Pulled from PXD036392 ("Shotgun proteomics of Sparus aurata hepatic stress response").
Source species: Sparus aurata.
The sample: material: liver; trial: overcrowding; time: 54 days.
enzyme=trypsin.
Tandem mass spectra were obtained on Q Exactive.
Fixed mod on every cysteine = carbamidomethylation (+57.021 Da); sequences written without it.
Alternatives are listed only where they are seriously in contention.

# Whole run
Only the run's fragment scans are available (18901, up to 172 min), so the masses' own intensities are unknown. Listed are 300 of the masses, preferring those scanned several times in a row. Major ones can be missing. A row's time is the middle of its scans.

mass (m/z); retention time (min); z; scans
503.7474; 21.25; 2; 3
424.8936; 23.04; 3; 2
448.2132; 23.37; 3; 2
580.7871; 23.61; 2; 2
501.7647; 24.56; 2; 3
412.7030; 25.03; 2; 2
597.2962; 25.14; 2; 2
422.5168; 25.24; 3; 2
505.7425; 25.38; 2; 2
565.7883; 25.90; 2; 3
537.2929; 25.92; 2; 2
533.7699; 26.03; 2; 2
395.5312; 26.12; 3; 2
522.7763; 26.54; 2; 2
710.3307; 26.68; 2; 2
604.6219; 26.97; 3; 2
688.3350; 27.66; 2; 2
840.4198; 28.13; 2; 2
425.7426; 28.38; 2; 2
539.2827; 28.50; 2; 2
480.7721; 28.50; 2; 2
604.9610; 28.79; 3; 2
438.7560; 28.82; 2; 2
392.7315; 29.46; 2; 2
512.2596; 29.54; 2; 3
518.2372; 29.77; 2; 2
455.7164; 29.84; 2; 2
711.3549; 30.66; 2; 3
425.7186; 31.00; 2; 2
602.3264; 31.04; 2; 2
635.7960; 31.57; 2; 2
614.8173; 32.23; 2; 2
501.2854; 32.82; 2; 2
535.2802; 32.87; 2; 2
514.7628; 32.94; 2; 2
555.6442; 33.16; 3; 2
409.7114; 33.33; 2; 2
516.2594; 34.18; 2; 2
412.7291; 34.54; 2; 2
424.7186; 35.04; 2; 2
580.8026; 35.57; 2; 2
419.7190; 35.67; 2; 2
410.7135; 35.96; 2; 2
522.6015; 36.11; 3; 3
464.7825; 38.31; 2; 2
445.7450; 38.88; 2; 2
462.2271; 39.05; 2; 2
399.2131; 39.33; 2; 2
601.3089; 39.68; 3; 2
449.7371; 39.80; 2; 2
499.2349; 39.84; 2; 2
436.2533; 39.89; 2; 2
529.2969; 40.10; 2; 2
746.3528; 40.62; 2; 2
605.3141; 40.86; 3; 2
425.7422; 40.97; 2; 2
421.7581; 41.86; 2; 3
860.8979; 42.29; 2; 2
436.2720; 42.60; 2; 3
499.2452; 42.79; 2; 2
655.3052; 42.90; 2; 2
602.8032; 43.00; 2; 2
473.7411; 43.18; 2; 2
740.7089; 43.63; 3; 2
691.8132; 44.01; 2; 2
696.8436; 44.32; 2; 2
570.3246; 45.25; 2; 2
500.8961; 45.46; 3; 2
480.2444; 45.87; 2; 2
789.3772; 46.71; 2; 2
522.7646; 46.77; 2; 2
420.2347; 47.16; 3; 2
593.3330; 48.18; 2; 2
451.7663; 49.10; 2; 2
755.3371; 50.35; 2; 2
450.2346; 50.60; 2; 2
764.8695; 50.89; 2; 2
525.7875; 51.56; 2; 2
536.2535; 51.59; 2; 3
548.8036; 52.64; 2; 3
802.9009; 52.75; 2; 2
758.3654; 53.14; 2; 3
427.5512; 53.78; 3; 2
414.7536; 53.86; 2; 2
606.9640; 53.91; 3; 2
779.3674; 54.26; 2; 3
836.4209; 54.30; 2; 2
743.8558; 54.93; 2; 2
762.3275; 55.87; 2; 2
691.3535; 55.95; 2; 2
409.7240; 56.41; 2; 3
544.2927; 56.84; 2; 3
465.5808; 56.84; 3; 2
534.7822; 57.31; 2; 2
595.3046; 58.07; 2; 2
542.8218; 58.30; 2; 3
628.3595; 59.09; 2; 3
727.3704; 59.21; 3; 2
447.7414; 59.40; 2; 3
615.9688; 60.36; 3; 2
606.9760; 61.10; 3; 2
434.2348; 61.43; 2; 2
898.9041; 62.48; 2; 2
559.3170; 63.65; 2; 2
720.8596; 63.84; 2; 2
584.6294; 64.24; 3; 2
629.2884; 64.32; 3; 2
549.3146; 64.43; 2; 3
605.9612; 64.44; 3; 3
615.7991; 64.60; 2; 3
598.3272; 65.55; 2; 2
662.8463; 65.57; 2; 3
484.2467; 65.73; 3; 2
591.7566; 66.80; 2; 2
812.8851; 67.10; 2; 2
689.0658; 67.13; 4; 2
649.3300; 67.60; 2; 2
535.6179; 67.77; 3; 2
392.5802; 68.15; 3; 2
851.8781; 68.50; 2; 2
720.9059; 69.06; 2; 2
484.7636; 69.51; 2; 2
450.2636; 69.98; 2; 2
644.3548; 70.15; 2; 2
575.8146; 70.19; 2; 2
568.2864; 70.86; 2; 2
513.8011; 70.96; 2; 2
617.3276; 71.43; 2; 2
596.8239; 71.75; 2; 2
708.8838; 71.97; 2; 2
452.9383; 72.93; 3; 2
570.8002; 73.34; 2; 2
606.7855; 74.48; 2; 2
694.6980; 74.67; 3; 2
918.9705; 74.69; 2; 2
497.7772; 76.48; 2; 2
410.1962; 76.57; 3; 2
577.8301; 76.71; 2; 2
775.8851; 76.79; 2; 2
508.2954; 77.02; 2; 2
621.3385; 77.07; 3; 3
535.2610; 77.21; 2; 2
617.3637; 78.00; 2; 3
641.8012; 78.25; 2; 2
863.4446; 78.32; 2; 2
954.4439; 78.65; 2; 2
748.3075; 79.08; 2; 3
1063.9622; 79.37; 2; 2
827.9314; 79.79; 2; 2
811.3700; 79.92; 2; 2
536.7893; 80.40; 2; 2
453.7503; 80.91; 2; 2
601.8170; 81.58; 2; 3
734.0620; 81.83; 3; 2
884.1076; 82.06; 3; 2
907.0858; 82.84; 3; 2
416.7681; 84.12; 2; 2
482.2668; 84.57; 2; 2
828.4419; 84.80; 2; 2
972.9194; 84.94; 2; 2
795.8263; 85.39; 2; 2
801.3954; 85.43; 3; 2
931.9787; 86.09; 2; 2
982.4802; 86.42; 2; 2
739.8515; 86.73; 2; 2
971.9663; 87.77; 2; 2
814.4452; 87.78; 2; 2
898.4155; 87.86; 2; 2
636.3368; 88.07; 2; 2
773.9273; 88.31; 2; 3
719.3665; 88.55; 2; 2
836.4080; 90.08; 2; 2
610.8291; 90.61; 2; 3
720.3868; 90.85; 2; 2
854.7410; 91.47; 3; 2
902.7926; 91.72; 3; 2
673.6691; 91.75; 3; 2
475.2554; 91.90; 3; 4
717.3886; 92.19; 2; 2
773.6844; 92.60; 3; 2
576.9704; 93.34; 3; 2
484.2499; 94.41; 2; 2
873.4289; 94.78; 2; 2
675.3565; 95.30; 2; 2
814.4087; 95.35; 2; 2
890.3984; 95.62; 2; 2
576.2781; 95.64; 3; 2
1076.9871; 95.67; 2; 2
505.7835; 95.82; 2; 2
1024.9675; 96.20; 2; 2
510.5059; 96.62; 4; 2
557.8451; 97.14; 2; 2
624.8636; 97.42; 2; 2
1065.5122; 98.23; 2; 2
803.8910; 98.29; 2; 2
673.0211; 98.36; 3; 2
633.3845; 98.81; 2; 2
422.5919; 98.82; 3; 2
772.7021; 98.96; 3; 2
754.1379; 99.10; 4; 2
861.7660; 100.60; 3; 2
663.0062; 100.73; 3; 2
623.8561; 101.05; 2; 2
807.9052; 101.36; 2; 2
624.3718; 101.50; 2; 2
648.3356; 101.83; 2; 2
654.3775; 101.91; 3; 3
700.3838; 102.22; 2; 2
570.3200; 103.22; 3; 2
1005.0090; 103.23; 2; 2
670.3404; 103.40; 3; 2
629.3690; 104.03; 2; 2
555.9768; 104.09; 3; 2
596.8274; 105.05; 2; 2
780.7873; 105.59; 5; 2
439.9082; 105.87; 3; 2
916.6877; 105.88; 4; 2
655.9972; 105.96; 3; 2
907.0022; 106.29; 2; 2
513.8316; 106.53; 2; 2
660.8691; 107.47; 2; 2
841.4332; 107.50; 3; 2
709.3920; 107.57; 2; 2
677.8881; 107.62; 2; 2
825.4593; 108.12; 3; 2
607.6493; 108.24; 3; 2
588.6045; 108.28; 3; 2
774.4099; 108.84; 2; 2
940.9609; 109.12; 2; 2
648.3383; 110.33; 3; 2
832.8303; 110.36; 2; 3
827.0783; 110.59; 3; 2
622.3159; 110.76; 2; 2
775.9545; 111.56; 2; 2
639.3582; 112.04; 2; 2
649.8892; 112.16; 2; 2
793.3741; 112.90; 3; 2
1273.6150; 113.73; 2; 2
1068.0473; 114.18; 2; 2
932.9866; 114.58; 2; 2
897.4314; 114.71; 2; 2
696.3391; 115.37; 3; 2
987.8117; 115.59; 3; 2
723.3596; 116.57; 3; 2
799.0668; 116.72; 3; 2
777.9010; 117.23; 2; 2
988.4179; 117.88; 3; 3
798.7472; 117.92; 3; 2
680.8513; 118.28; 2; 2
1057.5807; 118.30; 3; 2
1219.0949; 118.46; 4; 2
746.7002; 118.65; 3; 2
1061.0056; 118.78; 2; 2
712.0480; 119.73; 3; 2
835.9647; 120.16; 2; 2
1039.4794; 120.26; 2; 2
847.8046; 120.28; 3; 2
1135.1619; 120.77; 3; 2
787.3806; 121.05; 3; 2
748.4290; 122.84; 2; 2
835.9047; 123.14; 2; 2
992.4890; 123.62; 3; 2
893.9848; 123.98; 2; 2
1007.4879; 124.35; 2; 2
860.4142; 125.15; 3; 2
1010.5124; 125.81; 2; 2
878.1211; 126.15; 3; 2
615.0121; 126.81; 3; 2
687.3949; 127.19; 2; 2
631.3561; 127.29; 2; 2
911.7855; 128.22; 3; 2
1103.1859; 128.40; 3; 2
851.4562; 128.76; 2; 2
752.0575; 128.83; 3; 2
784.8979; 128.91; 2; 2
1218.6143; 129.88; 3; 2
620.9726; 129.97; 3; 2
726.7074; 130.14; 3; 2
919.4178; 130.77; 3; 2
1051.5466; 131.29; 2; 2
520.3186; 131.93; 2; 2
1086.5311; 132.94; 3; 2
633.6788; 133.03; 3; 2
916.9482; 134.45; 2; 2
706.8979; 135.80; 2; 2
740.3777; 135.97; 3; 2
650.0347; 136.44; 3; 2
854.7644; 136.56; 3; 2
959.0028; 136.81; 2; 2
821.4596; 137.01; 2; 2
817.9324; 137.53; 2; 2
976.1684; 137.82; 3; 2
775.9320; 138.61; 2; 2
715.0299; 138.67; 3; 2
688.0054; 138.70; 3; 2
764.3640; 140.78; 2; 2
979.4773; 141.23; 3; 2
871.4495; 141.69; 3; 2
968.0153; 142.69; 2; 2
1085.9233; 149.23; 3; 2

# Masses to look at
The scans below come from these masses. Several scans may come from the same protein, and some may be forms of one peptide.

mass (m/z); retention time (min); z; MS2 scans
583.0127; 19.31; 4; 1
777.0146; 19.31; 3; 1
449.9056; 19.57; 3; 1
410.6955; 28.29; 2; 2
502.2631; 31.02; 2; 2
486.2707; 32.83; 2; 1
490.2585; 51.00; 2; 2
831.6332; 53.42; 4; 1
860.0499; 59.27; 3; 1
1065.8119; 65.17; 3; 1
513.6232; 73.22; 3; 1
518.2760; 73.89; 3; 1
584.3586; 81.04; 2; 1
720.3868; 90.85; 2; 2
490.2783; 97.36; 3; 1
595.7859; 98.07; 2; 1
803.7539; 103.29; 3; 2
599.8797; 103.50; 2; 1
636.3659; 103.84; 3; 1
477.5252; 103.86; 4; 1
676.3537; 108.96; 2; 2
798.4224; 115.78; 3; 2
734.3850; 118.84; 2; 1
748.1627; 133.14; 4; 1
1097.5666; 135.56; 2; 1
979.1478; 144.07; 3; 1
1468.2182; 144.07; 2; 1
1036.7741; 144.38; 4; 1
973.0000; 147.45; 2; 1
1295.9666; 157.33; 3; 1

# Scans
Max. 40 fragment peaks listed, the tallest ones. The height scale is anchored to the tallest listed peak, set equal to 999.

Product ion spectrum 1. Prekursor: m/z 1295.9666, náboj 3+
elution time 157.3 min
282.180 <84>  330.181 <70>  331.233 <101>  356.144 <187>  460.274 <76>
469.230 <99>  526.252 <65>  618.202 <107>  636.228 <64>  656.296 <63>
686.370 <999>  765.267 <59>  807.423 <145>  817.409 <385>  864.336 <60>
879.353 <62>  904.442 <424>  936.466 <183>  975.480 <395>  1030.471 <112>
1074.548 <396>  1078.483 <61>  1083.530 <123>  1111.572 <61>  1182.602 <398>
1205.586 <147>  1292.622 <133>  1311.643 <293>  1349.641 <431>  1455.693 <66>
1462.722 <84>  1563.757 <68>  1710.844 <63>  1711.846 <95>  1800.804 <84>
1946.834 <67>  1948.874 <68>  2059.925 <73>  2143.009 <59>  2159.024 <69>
Rank 1: APLPADLEEFVEGSGDDGFIVFTLGSM[Oxidation]VASMPEEIAK with an M+1 precursor (likely, 75%); APLP[Oxidation]ADLEEFVEGSGDDGFIVFTLGSMVASMPEEIAK with an M+1 precursor (long shot, 15%)
Labelled peaks (first sequence):
mz,ion
282.180,b3+
331.233,y3+
356.144,PEE internal
460.274,y4+
469.230,PEEI internal
526.252,PADLE internal
686.370,y6+
807.423,b8+
817.409,y7+
904.442,y8+
936.466,b9+
975.480,y9+
1074.548,y10+
1083.530,b10+
1182.602,b11+
1311.643,b12+
1455.693,b14+
2159.024,b21+

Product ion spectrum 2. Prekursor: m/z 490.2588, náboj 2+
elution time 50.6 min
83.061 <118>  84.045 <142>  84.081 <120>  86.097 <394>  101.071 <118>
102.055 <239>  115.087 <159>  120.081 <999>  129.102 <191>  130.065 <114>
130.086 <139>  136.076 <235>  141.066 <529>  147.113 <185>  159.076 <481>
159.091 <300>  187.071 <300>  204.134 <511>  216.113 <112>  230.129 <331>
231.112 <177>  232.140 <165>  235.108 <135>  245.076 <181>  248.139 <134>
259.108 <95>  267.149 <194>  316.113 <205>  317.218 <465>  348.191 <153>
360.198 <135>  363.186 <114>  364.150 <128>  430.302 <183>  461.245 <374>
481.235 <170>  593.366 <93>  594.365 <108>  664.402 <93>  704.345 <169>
Rank 1: ADEAYLIGK (near certain, 99%)
Labelled peaks:
mz,ion
84.045,imm E-H2O
84.081,imm K-NH3
86.097,imm L/I
102.055,imm E
129.102,y1-H2O+
130.086,y1-NH3+
136.076,imm Y
147.113,y1+
159.076,a2+
187.071,b2+
204.134,y2+
316.113,b3+
317.218,y3+
348.191,AYL internal
364.150,EAY internal
430.302,y4+
593.366,y5+
664.402,y6+

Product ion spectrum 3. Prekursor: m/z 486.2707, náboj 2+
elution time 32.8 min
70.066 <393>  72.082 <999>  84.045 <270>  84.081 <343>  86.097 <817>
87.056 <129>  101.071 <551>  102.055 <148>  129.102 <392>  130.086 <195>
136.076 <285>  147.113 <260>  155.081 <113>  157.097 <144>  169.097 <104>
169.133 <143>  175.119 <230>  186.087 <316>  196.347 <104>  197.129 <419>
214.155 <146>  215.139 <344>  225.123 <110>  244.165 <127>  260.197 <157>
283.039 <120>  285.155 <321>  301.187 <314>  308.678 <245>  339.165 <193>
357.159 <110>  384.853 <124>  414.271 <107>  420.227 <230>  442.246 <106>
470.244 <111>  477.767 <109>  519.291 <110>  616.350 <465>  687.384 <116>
Rank 1: VGQAPVCLK (near certain, 99%)
Labelled peaks:
mz,ion
70.066,imm P
72.082,imm V
84.045,imm Q-NH3
84.081,imm K-NH3
86.097,imm L/I
101.071,imm Q
129.102,a2+
130.086,y1-NH3+
147.113,y1+
157.097,b2+
169.097,AP internal
169.133,PV-CO internal
186.087,GQ internal
197.129,PV internal
260.197,y2+
285.155,b3+
308.678,y5++
339.165,b4-NH3+
357.159,PVC internal
420.227,y3+
470.244,PVCL internal
519.291,y4+
616.350,y5+
687.384,y6+

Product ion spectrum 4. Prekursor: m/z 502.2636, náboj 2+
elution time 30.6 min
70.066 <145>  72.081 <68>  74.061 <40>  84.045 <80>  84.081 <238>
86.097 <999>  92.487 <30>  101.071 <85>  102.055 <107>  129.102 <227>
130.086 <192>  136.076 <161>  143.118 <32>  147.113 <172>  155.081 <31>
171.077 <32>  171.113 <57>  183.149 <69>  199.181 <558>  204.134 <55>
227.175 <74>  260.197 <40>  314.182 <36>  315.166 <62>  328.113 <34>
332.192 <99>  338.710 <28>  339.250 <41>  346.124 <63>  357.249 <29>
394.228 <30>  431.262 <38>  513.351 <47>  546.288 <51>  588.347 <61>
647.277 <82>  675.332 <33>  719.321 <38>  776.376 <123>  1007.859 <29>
Rank 1: [Gln->pyro-Glu]-QSEYRPIK (near certain, 99%)
Labelled peaks:
mz,ion
70.066,imm P
84.045,a1+
84.081,imm K-NH3
86.097,imm L/I
101.071,imm Q
102.055,imm E
129.102,y1-H2O+
130.086,y1-NH3+
136.076,imm Y
147.113,y1+
171.077,a2+
260.197,y2+
328.113,b3+
338.710,y5++
357.249,y3+
394.228,y6-H2O++
513.351,y4+
647.277,b5+
Another precursor seems to contribute: LITEDVQGK (2+), giving y2+ 204.134, b2+ 227.175, y3+ 332.192, y4+ 431.262, y5+ 546.288, y6+ 675.332, y7+ 776.376

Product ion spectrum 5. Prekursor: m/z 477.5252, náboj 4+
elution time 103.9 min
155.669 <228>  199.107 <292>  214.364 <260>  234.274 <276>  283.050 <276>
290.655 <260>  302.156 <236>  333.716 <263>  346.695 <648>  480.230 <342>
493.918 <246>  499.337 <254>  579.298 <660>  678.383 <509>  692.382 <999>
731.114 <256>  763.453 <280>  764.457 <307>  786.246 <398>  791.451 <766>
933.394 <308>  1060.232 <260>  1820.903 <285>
Rank 1: RGHEVLVLVPESSLLMK (very likely, 90%)
Labelled peaks:
mz,ion
346.695,b6++
480.230,b4+
579.298,b5+
678.383,y6+
692.382,b6+
763.453,a7+
791.451,b7+

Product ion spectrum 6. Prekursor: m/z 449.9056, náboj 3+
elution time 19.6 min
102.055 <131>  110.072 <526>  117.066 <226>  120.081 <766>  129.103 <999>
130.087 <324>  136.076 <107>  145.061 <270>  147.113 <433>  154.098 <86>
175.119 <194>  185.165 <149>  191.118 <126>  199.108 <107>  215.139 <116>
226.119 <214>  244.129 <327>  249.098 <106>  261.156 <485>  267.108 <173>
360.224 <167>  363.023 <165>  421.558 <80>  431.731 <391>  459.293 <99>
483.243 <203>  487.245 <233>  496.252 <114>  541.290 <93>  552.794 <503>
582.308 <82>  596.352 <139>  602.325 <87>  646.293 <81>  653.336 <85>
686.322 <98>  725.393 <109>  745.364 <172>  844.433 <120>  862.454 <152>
Rank 1: SGVIEHEHVVNK (near certain, 99%)
Labelled peaks:
mz,ion
102.055,imm E
110.072,imm H
117.066,a2+
129.103,y1-H2O+
130.087,y1-NH3+
145.061,b2+
147.113,y1+
226.119,b3-H2O+
244.129,b3+
249.098,EH-H2O internal
261.156,y2+
267.108,EH internal
360.224,y3+
431.731,y7++
459.293,y4+
487.245,y8-H2O++
496.252,y8++
552.794,y9++
596.352,y5+
602.325,y10++
725.393,y6+
862.454,y7+

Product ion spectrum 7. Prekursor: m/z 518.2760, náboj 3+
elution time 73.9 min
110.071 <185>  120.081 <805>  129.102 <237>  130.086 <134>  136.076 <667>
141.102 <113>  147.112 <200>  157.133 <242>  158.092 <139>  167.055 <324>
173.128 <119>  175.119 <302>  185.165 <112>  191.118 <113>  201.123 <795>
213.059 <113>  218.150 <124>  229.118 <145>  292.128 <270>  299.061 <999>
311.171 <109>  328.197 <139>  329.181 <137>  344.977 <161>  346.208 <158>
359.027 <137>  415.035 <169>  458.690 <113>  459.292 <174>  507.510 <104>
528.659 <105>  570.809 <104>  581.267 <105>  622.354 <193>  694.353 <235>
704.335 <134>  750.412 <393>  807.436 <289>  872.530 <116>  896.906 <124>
Rank 1: FATQANAVGAYIQAK (near certain, 99%)
Labelled peaks:
mz,ion
120.081,imm F
129.102,y1-H2O+
130.086,y1-NH3+
136.076,imm Y
147.112,y1+
191.118,a2+
201.123,y2-NH3+
218.150,y2+
292.128,GAY internal
328.197,y3-H2O+
329.181,y3-NH3+
346.208,y3+
459.292,y4+
622.354,y5+
704.335,b7+
750.412,y7+

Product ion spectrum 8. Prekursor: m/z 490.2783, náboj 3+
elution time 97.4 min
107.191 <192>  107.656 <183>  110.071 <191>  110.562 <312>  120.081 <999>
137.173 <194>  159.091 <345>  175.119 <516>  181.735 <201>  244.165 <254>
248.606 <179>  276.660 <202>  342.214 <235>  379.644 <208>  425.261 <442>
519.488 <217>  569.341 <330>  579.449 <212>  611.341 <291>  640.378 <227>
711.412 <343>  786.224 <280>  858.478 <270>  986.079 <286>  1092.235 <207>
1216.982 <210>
Rank 1: RLLGEAAFWLHR (near certain, 99%)
Labelled peaks:
mz,ion
110.071,imm H
120.081,imm F
159.091,imm W
175.119,y1+
276.660,b5-NH3++
425.261,y3+
569.341,b5+
611.341,y4+
640.378,b6+
711.412,b7+
858.478,b8+

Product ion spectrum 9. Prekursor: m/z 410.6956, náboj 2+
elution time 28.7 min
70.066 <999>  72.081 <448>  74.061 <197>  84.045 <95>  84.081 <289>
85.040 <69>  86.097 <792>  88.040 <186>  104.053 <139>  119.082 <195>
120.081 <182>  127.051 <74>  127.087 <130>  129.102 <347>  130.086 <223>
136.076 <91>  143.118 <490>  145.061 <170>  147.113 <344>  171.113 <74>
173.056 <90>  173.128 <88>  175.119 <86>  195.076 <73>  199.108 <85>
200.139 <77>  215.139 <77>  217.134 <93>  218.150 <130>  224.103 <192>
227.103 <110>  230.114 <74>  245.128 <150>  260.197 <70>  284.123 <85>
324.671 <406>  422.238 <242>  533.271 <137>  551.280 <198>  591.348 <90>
Rank 1: DGPEGFAK (near certain, 99%)
Labelled peaks:
mz,ion
70.066,imm P
84.045,imm E-H2O
84.081,imm K-NH3
88.040,a1+
120.081,imm F
129.102,y1-H2O+
130.086,y1-NH3+
145.061,a2+
147.113,y1+
173.056,b2+
199.108,PE-CO internal
200.139,y2-H2O+
218.150,y2+
227.103,PE internal
284.123,GPE internal
324.671,y6++
422.238,y4+
533.271,y5-H2O+
551.280,y5+

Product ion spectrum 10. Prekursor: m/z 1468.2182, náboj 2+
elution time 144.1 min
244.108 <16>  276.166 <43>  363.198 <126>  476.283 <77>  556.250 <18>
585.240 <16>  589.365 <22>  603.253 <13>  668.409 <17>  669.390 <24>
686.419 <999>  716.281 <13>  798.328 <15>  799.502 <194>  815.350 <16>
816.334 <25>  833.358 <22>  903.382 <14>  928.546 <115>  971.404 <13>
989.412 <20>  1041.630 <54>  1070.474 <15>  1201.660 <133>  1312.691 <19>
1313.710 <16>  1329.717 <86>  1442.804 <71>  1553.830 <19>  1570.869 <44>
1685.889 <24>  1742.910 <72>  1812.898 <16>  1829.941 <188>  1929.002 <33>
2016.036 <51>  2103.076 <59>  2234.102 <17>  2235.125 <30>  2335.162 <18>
Rank 1: VSGWGNTMSSVSGDQLQCLEIPILSTR (near certain, 99%)
Labelled peaks:
mz,ion
244.108,GW internal
276.166,y2+
363.198,y3+
476.283,y4+
589.365,y5+
668.409,y6-H2O+
669.390,y6-NH3+
686.419,y6+
799.502,y7+
815.350,b8-H2O+
816.334,b8-NH3+
833.358,b8+
928.546,y8+
989.412,b10-H2O+
1041.630,y9+
1201.660,y10+
1312.691,y11-NH3+
1329.717,y11+
1442.804,y12+
1553.830,y13-NH3+
1570.869,y13+
1685.889,y14+
1742.910,y15+
1812.898,y16-NH3+
1829.941,y16+
1929.002,y17+
2016.036,y18+
2103.076,y19+
2234.102,y20+
2335.162,y21+

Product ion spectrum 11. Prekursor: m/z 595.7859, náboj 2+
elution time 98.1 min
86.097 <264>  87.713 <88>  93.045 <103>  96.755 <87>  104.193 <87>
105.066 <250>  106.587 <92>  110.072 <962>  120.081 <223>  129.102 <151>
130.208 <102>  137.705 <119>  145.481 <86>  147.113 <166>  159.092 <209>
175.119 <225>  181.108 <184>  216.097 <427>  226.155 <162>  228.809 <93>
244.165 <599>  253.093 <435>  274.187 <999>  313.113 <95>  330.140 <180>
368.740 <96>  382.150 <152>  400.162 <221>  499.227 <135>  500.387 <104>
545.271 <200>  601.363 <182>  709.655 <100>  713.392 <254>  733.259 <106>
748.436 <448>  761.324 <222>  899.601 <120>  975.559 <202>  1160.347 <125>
Rank 1: HDFVFDWPK (near certain, 99%)
Labelled peaks:
mz,ion
110.072,imm H
120.081,imm F
129.102,y1-H2O+
147.113,y1+
159.092,imm W
226.155,y2-H2O+
244.165,y2+
253.093,b2+
382.150,b3-H2O+
400.162,b3+
499.227,b4+
545.271,y4+
761.324,b6+

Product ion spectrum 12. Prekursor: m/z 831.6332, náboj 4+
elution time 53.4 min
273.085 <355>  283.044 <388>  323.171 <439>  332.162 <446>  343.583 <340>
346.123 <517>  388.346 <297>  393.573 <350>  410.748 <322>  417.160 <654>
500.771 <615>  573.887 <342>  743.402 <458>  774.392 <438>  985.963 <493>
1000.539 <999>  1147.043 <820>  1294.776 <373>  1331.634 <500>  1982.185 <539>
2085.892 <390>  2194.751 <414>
Rank 1: [Acetyl]-SSEAETQQQPPQPAADEESPSSPAAAASAADKK (toss-up, 60%)
Labelled peaks:
mz,ion
323.171,QPP internal
346.123,b3+
417.160,b4+
500.771,y11++
743.402,y8-H2O+
985.963,y21++
1000.539,y11+
1147.043,y24++

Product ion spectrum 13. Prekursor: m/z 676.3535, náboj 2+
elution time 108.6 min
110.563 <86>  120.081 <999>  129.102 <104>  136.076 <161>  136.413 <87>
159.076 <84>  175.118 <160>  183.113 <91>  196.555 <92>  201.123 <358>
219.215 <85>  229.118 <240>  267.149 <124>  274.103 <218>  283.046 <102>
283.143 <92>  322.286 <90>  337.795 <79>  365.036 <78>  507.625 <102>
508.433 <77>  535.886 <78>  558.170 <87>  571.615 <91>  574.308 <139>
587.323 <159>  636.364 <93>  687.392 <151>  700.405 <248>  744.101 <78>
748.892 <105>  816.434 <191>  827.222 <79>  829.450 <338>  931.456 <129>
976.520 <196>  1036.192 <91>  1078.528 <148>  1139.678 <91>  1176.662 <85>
Rank 1: EVFFELNGQLR (near certain, 99%)
Labelled peaks:
mz,ion
120.081,imm F
175.118,y1+
201.123,a2+
229.118,b2+
587.323,y5+
700.405,y6+
829.450,y7+
976.520,y8+

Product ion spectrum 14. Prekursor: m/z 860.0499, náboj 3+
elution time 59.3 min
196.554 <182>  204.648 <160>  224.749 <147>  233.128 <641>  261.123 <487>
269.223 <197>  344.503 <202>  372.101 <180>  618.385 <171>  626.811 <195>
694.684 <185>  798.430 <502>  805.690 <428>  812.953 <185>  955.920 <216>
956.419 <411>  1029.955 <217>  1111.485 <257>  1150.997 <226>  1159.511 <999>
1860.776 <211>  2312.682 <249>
Rank 1: YPPYFGGEGDENQGGPDQGNRPAR (toss-up, 60%)
Labelled peaks:
mz,ion
233.128,a2+
261.123,b2+
626.811,y12++
798.430,y7+
805.690,y23+++
955.920,y19++
956.419,y19++ isotope
1150.997,y22-NH3++
1159.511,y22++

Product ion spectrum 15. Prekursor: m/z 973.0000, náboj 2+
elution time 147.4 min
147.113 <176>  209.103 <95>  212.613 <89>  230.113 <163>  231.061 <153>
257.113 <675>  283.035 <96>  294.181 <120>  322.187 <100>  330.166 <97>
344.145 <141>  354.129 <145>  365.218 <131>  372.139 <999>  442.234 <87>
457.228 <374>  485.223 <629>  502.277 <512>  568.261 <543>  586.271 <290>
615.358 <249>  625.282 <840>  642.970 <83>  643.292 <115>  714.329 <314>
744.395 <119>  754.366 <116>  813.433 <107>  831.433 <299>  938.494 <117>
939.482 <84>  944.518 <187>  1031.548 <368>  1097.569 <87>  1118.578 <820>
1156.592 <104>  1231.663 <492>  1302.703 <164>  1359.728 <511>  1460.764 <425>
Rank 1: [Formyl]-IDDLTGALSSLSELHAFK (very likely, 90%)
Labelled peaks:
mz,ion
147.113,y1+
209.103,HA internal
230.113,TGA internal
231.061,DD internal
257.113,b2+
294.181,y2+
322.187,LHA internal
330.166,DLT internal
344.145,a3+
354.129,b3-H2O+
365.218,y3+
372.139,b3+
457.228,a4+
485.223,b4+
502.277,y4+
568.261,b5-H2O+
586.271,b5+
615.358,y5+
625.282,b6-H2O+
643.292,b6+
714.329,b7+
744.395,y6+
831.433,y7+
944.518,y8+
1031.548,y9+
1118.578,y10+
1231.663,y11+
1302.703,y12+
1359.728,y13+
1460.764,y14+

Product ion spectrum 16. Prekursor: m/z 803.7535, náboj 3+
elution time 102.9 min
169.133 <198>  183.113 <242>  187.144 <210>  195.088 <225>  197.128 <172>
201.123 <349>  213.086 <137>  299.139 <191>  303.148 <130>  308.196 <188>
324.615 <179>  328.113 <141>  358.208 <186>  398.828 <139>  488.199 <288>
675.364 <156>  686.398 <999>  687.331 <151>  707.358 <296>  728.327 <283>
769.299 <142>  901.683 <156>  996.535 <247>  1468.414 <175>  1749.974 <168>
Rank 1: AKPSSTDPVIPPITM[Oxidation]GDPPIGFR (toss-up, 60%)
Labelled peaks:
mz,ion
183.113,b2-NH3+
308.196,IPP internal
488.199,PSSTD internal
675.364,y13-CH4SO++
686.398,y6+
687.331,b7+
707.358,y13++
996.535,b10+

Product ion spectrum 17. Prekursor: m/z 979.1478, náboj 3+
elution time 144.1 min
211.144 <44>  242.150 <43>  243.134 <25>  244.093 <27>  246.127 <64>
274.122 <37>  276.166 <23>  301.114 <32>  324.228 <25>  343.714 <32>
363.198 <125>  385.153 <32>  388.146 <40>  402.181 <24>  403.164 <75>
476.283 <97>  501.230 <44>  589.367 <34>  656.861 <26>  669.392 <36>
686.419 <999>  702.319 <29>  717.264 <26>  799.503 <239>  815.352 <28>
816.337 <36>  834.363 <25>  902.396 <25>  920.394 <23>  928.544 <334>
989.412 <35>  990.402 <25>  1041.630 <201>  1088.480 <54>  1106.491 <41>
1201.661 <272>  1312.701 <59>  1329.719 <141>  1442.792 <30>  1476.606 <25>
The same neutral mass as scan 10, at another charge and at about the same time. The peaks in common include scan 10's y5+, y6+, y7+, y8+, y9+, y10+, y11+ and y12+.
Rank 1: VSGWGNTMSSVSGDQLQCLEIPILSTR (near certain, 99%)
Labelled peaks:
mz,ion
211.144,IP internal
242.150,QL internal
243.134,LE internal
244.093,DQ internal
246.127,CL-CO internal
274.122,CL internal
276.166,y2+
301.114,GDQ internal
324.228,IPI internal
343.714,y6++
363.198,y3+
385.153,CLE-H2O internal
388.146,SGDQ internal
402.181,LQC internal
403.164,CLE internal
476.283,y4+
589.367,y5+
669.392,y6-NH3+
686.419,y6+
702.319,b7+
799.503,y7+
815.352,b8-H2O+
816.337,b8-NH3+
920.394,b9+
928.544,y8+
989.412,b10-H2O+
990.402,b10-NH3+
1041.630,y9+
1088.480,b11-H2O+
1106.491,b11+
1201.661,y10+
1312.701,y11-NH3+
1329.719,y11+
1442.792,y12+
1476.606,b15-NH3+

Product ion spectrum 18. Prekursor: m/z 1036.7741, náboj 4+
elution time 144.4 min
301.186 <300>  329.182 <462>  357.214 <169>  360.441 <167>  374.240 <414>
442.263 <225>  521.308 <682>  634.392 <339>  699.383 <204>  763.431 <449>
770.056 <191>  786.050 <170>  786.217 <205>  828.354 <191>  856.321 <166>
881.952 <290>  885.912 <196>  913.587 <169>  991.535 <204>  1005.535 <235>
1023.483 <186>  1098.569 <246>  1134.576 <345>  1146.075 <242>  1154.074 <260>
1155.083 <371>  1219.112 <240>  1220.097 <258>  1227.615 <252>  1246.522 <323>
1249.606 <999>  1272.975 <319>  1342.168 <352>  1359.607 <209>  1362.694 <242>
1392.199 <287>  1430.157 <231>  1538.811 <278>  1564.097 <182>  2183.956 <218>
Rank 1: TNIPFLQNVLSNHQFLHSTVDTQFIDENQELFNLK (very likely, 90%)
Labelled peaks:
mz,ion
301.186,a3+
329.182,b3+
357.214,y3-NH3+
374.240,y3+
521.308,y4+
634.392,y5+
699.383,PFLQNV internal
763.431,y6+
1005.535,y8+
1134.576,y9+
1249.606,y10+
1362.694,y11+

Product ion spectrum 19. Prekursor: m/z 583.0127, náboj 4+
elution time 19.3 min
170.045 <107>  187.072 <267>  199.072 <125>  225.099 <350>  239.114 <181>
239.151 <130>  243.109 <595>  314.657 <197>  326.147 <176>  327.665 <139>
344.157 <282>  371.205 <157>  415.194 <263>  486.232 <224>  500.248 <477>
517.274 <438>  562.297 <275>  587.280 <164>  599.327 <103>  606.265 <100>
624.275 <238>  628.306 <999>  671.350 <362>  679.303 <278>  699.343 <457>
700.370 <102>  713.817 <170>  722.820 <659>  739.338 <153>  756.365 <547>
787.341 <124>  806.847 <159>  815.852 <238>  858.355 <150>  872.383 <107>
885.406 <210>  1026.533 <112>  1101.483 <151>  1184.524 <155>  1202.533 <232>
Rank 1: VRDEQAGESGSRPEEDTAATHS (near certain, 99%)
Labelled peaks:
mz,ion
187.072,GE internal
225.099,y2-H2O+
239.114,TH internal
239.151,b2-NH3+
243.109,y2+
314.657,b5++
326.147,y3-H2O+
344.157,y3+
371.205,b3+
415.194,y4+
486.232,y5+
500.248,b4+
587.280,y6+
628.306,b5+
671.350,a6+
679.303,y13++
699.343,b6+
713.817,y14-H2O++
722.820,y14++
739.338,b7-NH3+
756.365,b7+
787.341,y15++
806.847,y16-H2O++
815.852,y16++
885.406,b8+

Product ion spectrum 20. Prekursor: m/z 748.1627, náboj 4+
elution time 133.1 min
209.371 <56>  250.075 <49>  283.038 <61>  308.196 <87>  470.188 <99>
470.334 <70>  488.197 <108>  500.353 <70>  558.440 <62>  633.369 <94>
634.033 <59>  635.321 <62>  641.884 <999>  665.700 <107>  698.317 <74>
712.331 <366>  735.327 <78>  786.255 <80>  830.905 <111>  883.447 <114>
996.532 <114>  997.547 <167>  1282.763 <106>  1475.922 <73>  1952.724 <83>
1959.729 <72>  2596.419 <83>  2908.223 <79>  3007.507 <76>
Rank 1: AKPSSTDPVIPPITMGDPPIGFRDVLLR (toss-up, 60%)
Labelled peaks:
mz,ion
308.196,y5++
488.197,PSSTD internal
500.353,y4+
633.369,y11-NH3++
641.884,y11++
883.447,b9+
996.532,b10+
997.547,y18++
1282.763,y11+

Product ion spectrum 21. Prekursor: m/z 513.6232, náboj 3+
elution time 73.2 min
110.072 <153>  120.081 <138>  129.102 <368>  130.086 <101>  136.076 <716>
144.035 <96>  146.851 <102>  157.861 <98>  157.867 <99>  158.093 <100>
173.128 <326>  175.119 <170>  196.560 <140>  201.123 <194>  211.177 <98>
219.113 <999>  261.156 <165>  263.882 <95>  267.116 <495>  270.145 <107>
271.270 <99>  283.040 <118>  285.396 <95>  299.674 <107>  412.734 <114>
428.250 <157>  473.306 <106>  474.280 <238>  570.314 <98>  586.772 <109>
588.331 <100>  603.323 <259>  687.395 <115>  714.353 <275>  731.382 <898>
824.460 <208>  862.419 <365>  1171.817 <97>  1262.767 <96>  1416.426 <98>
Rank 1: ISSLNLSHVDLVNK (very likely, 90%)
Labelled peaks:
mz,ion
110.072,imm H
129.102,y1-H2O+
130.086,y1-NH3+
173.128,a2+
201.123,b2+
261.156,y2+
270.145,b3-H2O+
412.734,y7++
428.250,SLNL internal
473.306,y4+
588.331,y5+
687.395,y6+
824.460,y7+
Another precursor seems to contribute: YMQELWR (2+), giving y1+ 175.119, y3+ 474.280, y4+ 603.323, y5+ 731.382, y6+ 862.419

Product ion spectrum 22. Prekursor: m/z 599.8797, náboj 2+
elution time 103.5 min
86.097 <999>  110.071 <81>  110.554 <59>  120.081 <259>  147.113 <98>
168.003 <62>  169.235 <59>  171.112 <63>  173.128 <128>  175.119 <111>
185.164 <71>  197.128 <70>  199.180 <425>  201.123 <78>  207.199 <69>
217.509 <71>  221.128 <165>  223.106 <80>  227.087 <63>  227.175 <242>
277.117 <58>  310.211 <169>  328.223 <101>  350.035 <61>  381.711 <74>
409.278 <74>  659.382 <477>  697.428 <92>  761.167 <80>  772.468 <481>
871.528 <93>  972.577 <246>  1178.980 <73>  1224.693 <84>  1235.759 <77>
Rank 1: IITVIGSGLIGR (very likely, 90%)
Labelled peaks:
mz,ion
86.097,imm L/I
171.112,IG internal
173.128,TV-CO internal
175.119,y1+
199.180,a2+
201.123,TV internal
227.175,b2+
310.211,b3-H2O+
328.223,b3+
409.278,b4-H2O+
659.382,y7+
772.468,y8+
871.528,y9+
972.577,y10+

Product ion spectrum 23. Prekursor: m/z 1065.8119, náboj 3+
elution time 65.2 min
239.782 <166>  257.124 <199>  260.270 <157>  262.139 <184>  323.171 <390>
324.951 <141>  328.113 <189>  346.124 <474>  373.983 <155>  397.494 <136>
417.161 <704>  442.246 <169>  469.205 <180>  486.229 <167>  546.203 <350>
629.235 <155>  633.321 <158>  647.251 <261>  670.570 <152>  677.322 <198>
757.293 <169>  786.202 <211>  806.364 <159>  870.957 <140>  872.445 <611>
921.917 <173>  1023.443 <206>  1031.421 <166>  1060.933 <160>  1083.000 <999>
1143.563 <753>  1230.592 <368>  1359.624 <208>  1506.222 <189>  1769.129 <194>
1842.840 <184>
Rank 1: [Acetyl]-SSEAETQQQPPQPAADEESPSSPAAAASAADK (very likely, 90%)
Labelled peaks:
mz,ion
257.124,QQ internal
262.139,y2+
323.171,QPP internal
328.113,b3-H2O+
346.124,b3+
417.161,b4+
486.229,TQQQ internal
546.203,b5+
629.235,b6-H2O+
633.321,y7+
647.251,b6+
757.293,b7-H2O+
872.445,y10+
921.917,y20++
1031.421,b9+
1083.000,y23++
1143.563,y13+
1230.592,y14+
1359.624,y15+
1842.840,y20+

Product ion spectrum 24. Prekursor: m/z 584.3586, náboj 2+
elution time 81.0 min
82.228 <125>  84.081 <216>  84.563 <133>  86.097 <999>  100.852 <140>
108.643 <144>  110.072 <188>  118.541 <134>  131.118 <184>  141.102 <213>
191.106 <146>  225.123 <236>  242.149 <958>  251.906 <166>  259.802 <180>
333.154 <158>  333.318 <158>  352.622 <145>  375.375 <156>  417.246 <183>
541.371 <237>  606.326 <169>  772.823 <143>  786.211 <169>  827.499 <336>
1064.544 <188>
Rank 1: IQVPTVLVGNK (very likely, 90%)
Labelled peaks:
mz,ion
84.081,imm K-NH3
86.097,imm L/I
225.123,b2-NH3+
242.149,b2+
417.246,y4+
827.499,y8+

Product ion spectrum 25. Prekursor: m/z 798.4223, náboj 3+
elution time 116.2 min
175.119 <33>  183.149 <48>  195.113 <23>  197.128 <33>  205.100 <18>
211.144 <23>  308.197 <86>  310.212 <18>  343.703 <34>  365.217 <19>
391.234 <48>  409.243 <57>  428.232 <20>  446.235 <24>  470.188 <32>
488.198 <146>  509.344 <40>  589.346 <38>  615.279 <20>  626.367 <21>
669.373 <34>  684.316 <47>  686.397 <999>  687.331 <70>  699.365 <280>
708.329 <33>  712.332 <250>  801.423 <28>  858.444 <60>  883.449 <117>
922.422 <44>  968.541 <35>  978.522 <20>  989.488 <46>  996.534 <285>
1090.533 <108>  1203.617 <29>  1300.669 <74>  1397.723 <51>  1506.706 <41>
Rank 1: AKPSSTDPVIPPITMGDPPIGFR (near certain, 99%)
Labelled peaks:
mz,ion
175.119,y1+
183.149,IP-CO internal
195.113,PP internal
197.128,PV internal
211.144,IP internal
308.197,IPP internal
310.212,PVI internal
343.703,y6++
365.217,PPIG internal
409.243,PPIT internal
488.198,PSSTD internal
589.346,y5+
615.279,PITMGD internal
669.373,y6-NH3+
686.397,y6+
687.331,b7+
699.365,y13++
801.423,y7+
858.444,y8+
883.449,b9+
968.541,a10+
978.522,b10-H2O+
989.488,y9+
996.534,b10+
1090.533,y10+
1203.617,y11+
1300.669,y12+
1397.723,y13+
Another precursor seems to contribute: QAPQTIHLPTGDTLDVFDAAER (3+), giving y4+ 446.235, y6+ 708.329, y8+ 922.422, y14+ 1506.706

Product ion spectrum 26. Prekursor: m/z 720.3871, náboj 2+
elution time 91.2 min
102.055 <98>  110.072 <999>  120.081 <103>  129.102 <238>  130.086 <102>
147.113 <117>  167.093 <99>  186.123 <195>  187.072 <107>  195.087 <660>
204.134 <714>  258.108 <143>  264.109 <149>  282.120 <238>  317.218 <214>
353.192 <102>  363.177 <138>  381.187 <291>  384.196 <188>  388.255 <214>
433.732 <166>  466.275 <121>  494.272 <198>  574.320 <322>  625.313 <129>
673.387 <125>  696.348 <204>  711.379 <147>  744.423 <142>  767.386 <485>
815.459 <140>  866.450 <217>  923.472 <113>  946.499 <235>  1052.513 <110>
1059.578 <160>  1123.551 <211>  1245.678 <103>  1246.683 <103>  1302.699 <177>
Rank 1: HGSVIMAAVGEAIGK (near certain, 99%)
Labelled peaks:
mz,ion
102.055,imm E
110.072,imm H
129.102,y1-H2O+
130.086,y1-NH3+
147.113,y1+
167.093,a2+
186.123,y2-H2O+
187.072,GE internal
195.087,b2+
204.134,y2+
258.108,GEA internal
264.109,b3-H2O+
282.120,b3+
317.218,y3+
353.192,a4+
363.177,b4-H2O+
381.187,b4+
384.196,b8++
388.255,y4+
433.732,b9++
466.275,a5+
494.272,b5+
574.320,y6+
625.313,b6+
673.387,y7+
696.348,b7+
711.379,precursor-H2O++
744.423,y8+
767.386,b8+
815.459,y9+
866.450,b9+
923.472,b10+
946.499,y10+
1052.513,b11+
1059.578,y11+
1123.551,b12+
1245.678,y13+
1246.683,y13+ isotope
1302.699,y14+

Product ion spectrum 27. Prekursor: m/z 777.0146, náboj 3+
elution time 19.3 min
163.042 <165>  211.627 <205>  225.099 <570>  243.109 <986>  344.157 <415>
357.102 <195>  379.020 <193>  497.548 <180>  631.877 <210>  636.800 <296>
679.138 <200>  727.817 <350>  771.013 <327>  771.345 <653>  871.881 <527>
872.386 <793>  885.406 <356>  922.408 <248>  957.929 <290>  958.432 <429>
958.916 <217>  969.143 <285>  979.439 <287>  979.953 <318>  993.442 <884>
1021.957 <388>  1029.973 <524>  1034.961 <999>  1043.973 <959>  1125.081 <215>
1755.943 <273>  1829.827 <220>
The same neutral mass as scan 19, at another charge and at about the same time. The peaks in common include scan 19's b8+, y2+ and y3+.
Rank 1: VRDEQAGESGSRPEEDTAATHS (very likely, 90%)
Labelled peaks:
mz,ion
225.099,y2-H2O+
243.109,y2+
344.157,y3+
636.800,b12++
771.013,precursor-H2O+++
771.345,precursor-NH3+++
871.881,b16++
872.386,b16++ isotope
885.406,b8+
922.408,b17++
957.929,b18++
958.432,b18++ isotope
993.442,b19++
1034.961,b20-H2O++
1043.973,b20++

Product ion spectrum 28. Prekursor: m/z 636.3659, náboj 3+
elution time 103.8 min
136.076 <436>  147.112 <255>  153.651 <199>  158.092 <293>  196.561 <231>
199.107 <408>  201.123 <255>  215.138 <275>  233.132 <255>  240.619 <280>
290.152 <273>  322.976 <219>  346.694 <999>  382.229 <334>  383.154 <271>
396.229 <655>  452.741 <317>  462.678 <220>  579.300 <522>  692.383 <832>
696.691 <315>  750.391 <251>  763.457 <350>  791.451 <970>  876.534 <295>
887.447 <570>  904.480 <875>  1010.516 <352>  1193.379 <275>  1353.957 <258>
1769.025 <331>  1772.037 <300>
The same neutral mass as scan 5, at another charge and at about the same time. The peaks in common include scan 5's b5+, b6+, b6++ and b7+.
Rank 1: RGHEVLVLVPESSLLMK (very likely, 90%)
Labelled peaks:
mz,ion
147.112,y1+
201.123,SL internal
240.619,b4++
290.152,b5++
346.694,b6++
396.229,b7++
452.741,y8++
579.300,b5+
692.383,b6+
763.457,a7+
791.451,b7+
887.447,y8-NH3+
904.480,y8+

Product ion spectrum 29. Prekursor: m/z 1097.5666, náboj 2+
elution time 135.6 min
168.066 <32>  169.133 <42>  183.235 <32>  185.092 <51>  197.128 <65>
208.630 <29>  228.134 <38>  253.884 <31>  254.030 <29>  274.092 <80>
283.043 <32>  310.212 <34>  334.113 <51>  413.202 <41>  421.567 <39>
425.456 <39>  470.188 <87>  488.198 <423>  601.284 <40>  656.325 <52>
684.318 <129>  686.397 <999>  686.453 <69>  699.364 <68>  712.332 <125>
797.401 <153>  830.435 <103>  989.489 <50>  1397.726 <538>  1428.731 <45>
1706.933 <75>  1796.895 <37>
Relative to scan 25, the neutral mass is about 199.13 Da lighter. The peaks in common include that scan's y6+, y9+, y13+ and y13++. Moved by the same mass: that scan's b7+ to 488.198 (b5+ here), b9+ to 684.318 (b7+ here), b10+ to 797.401 (b8+ here).
Rank 1: PSSTDPVIPPITMGDPPIGFR (very likely, 90%)
Labelled peaks:
mz,ion
169.133,PV-CO internal
185.092,b2+
197.128,PV internal
310.212,PVI internal
413.202,TDPV internal
470.188,b5-H2O+
488.198,b5+
656.325,a7+
684.318,b7+
686.397,y6+
699.364,y13++
797.401,b8+
989.489,y9+
1397.726,y13+
1706.933,y16+

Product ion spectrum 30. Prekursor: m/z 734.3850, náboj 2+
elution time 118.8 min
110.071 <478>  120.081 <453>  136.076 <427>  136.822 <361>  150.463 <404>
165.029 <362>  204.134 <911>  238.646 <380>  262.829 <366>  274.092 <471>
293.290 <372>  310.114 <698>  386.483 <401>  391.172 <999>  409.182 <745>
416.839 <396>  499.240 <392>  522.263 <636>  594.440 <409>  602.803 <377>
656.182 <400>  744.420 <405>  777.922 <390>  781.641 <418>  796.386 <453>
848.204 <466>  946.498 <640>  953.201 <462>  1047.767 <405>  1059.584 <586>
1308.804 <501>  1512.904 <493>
Rank 1: [Formyl]-HGSVIMAAVGEAIGK (toss-up, 40%)
Labelled peaks:
mz,ion
110.071,imm H
204.134,y2+
310.114,b3+
391.172,b4-H2O+
409.182,b4+
522.263,b5+
744.420,y8+
946.498,y10+
1059.584,y11+

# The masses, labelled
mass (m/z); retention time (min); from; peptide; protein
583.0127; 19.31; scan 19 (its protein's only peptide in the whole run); VRDEQAGESGSRPEEDTAATHS; COQ3 (rests on one peptide)
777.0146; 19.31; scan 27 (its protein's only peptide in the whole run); VRDEQAGESGSRPEEDTAATHS; COQ3 (rests on one peptide)
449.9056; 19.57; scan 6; SGVIEHEHVVNK; DAB2
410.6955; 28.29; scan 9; DGPEGFAK; Pyruvate carboxylase (A0A671YZ76)
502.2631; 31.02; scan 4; [Gln->pyro-Glu]-QSEYRPIK; Pyruvate carboxylase (A0A671YZ76)
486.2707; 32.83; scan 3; VGQAPVCLK; CRYL1
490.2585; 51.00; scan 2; ADEAYLIGK; Pyruvate carboxylase (A0A671YZ76)
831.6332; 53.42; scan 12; [Acetyl]-SSEAETQQQPPQPAADEESPSSPAAAASAADKK (uncertain); YBX1, if the peptide is right
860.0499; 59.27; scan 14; YPPYFGGEGDENQGGPDQGNRPAR (uncertain); YBX1, if the peptide is right
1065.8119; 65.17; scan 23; [Acetyl]-SSEAETQQQPPQPAADEESPSSPAAAASAADK; YBX1
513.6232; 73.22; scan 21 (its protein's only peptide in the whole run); ISSLNLSHVDLVNK; Glycine N-acyltransferase-like protein (A0A671YNK0) (rests on one peptide)
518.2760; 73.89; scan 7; FATQANAVGAYIQAK; ACTN4
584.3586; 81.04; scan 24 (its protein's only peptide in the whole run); IQVPTVLVGNK; rhebl1 (rests on one peptide)
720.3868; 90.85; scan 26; HGSVIMAAVGEAIGK; Alpha-2 globin (Q19LH2)
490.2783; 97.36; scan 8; RLLGEAAFWLHR; UGT1A1
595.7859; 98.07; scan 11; HDFVFDWPK; UGT1A1
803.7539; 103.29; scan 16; AKPSSTDPVIPPITM[Oxidation]GDPPIGFR (uncertain); Pyruvate carboxylase (A0A671YZ76), if the peptide is right
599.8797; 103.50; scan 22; IITVIGSGLIGR; CRYL1
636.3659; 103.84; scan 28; RGHEVLVLVPESSLLMK; UGT1A1
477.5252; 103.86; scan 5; RGHEVLVLVPESSLLMK; UGT1A1
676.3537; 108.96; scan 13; EVFFELNGQLR; Pyruvate carboxylase (A0A671YZ76)
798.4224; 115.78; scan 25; AKPSSTDPVIPPITMGDPPIGFR; Pyruvate carboxylase (A0A671YZ76)
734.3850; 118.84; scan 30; [Formyl]-HGSVIMAAVGEAIGK (only a guess); Alpha-2 globin (Q19LH2), if the peptide is right
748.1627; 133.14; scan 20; AKPSSTDPVIPPITMGDPPIGFRDVLLR (uncertain); Pyruvate carboxylase (A0A671YZ76), if the peptide is right
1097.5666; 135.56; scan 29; PSSTDPVIPPITMGDPPIGFR; Pyruvate carboxylase (A0A671YZ76)
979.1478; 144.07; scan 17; VSGWGNTMSSVSGDQLQCLEIPILSTR; trypsin (A0A671WLF8)
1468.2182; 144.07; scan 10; VSGWGNTMSSVSGDQLQCLEIPILSTR; trypsin (A0A671WLF8)
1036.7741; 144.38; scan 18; TNIPFLQNVLSNHQFLHSTVDTQFIDENQELFNLK; Pyruvate carboxylase (A0A671YZ76)
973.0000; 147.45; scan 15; [Formyl]-IDDLTGALSSLSELHAFK; Alpha-2 globin (Q19LH2)
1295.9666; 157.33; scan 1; APLPADLEEFVEGSGDDGFIVFTLGSM[Oxidation]VASMPEEIAK with an M+1 precursor (site uncertain); UGT1A1

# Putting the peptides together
- Scans 1, 5, 8, 11 and 28: 4 peptides of UDP-glucuronosyltransferase (UGT1A1, A0A671XNX3). These scans cover residues 52-68, 245-265 and 283-319 of its 528 residues.
- Scans 2, 4, 9, 13, 18, 25 and 29: 7 peptides of Pyruvate carboxylase (PC, A0A671YZ76). These scans cover residues 38-45, 87-95, 464-498, 527-549, 555-562 and 1082-1092 of its 1186 residues. Scans 16 and 20 may belong here too.
- Scans 3 and 22: 2 peptides of Crystallin, lambda 1 (CRYL1, A0A671UE50). These scans cover residues 8-19 and 179-187 of its 317 residues.
- Scans 15 and 26: 2 peptides of Alpha-2 globin (Q19LH2). These scans cover residues 60-92 of its 143 residues. Scan 30 may belong here too.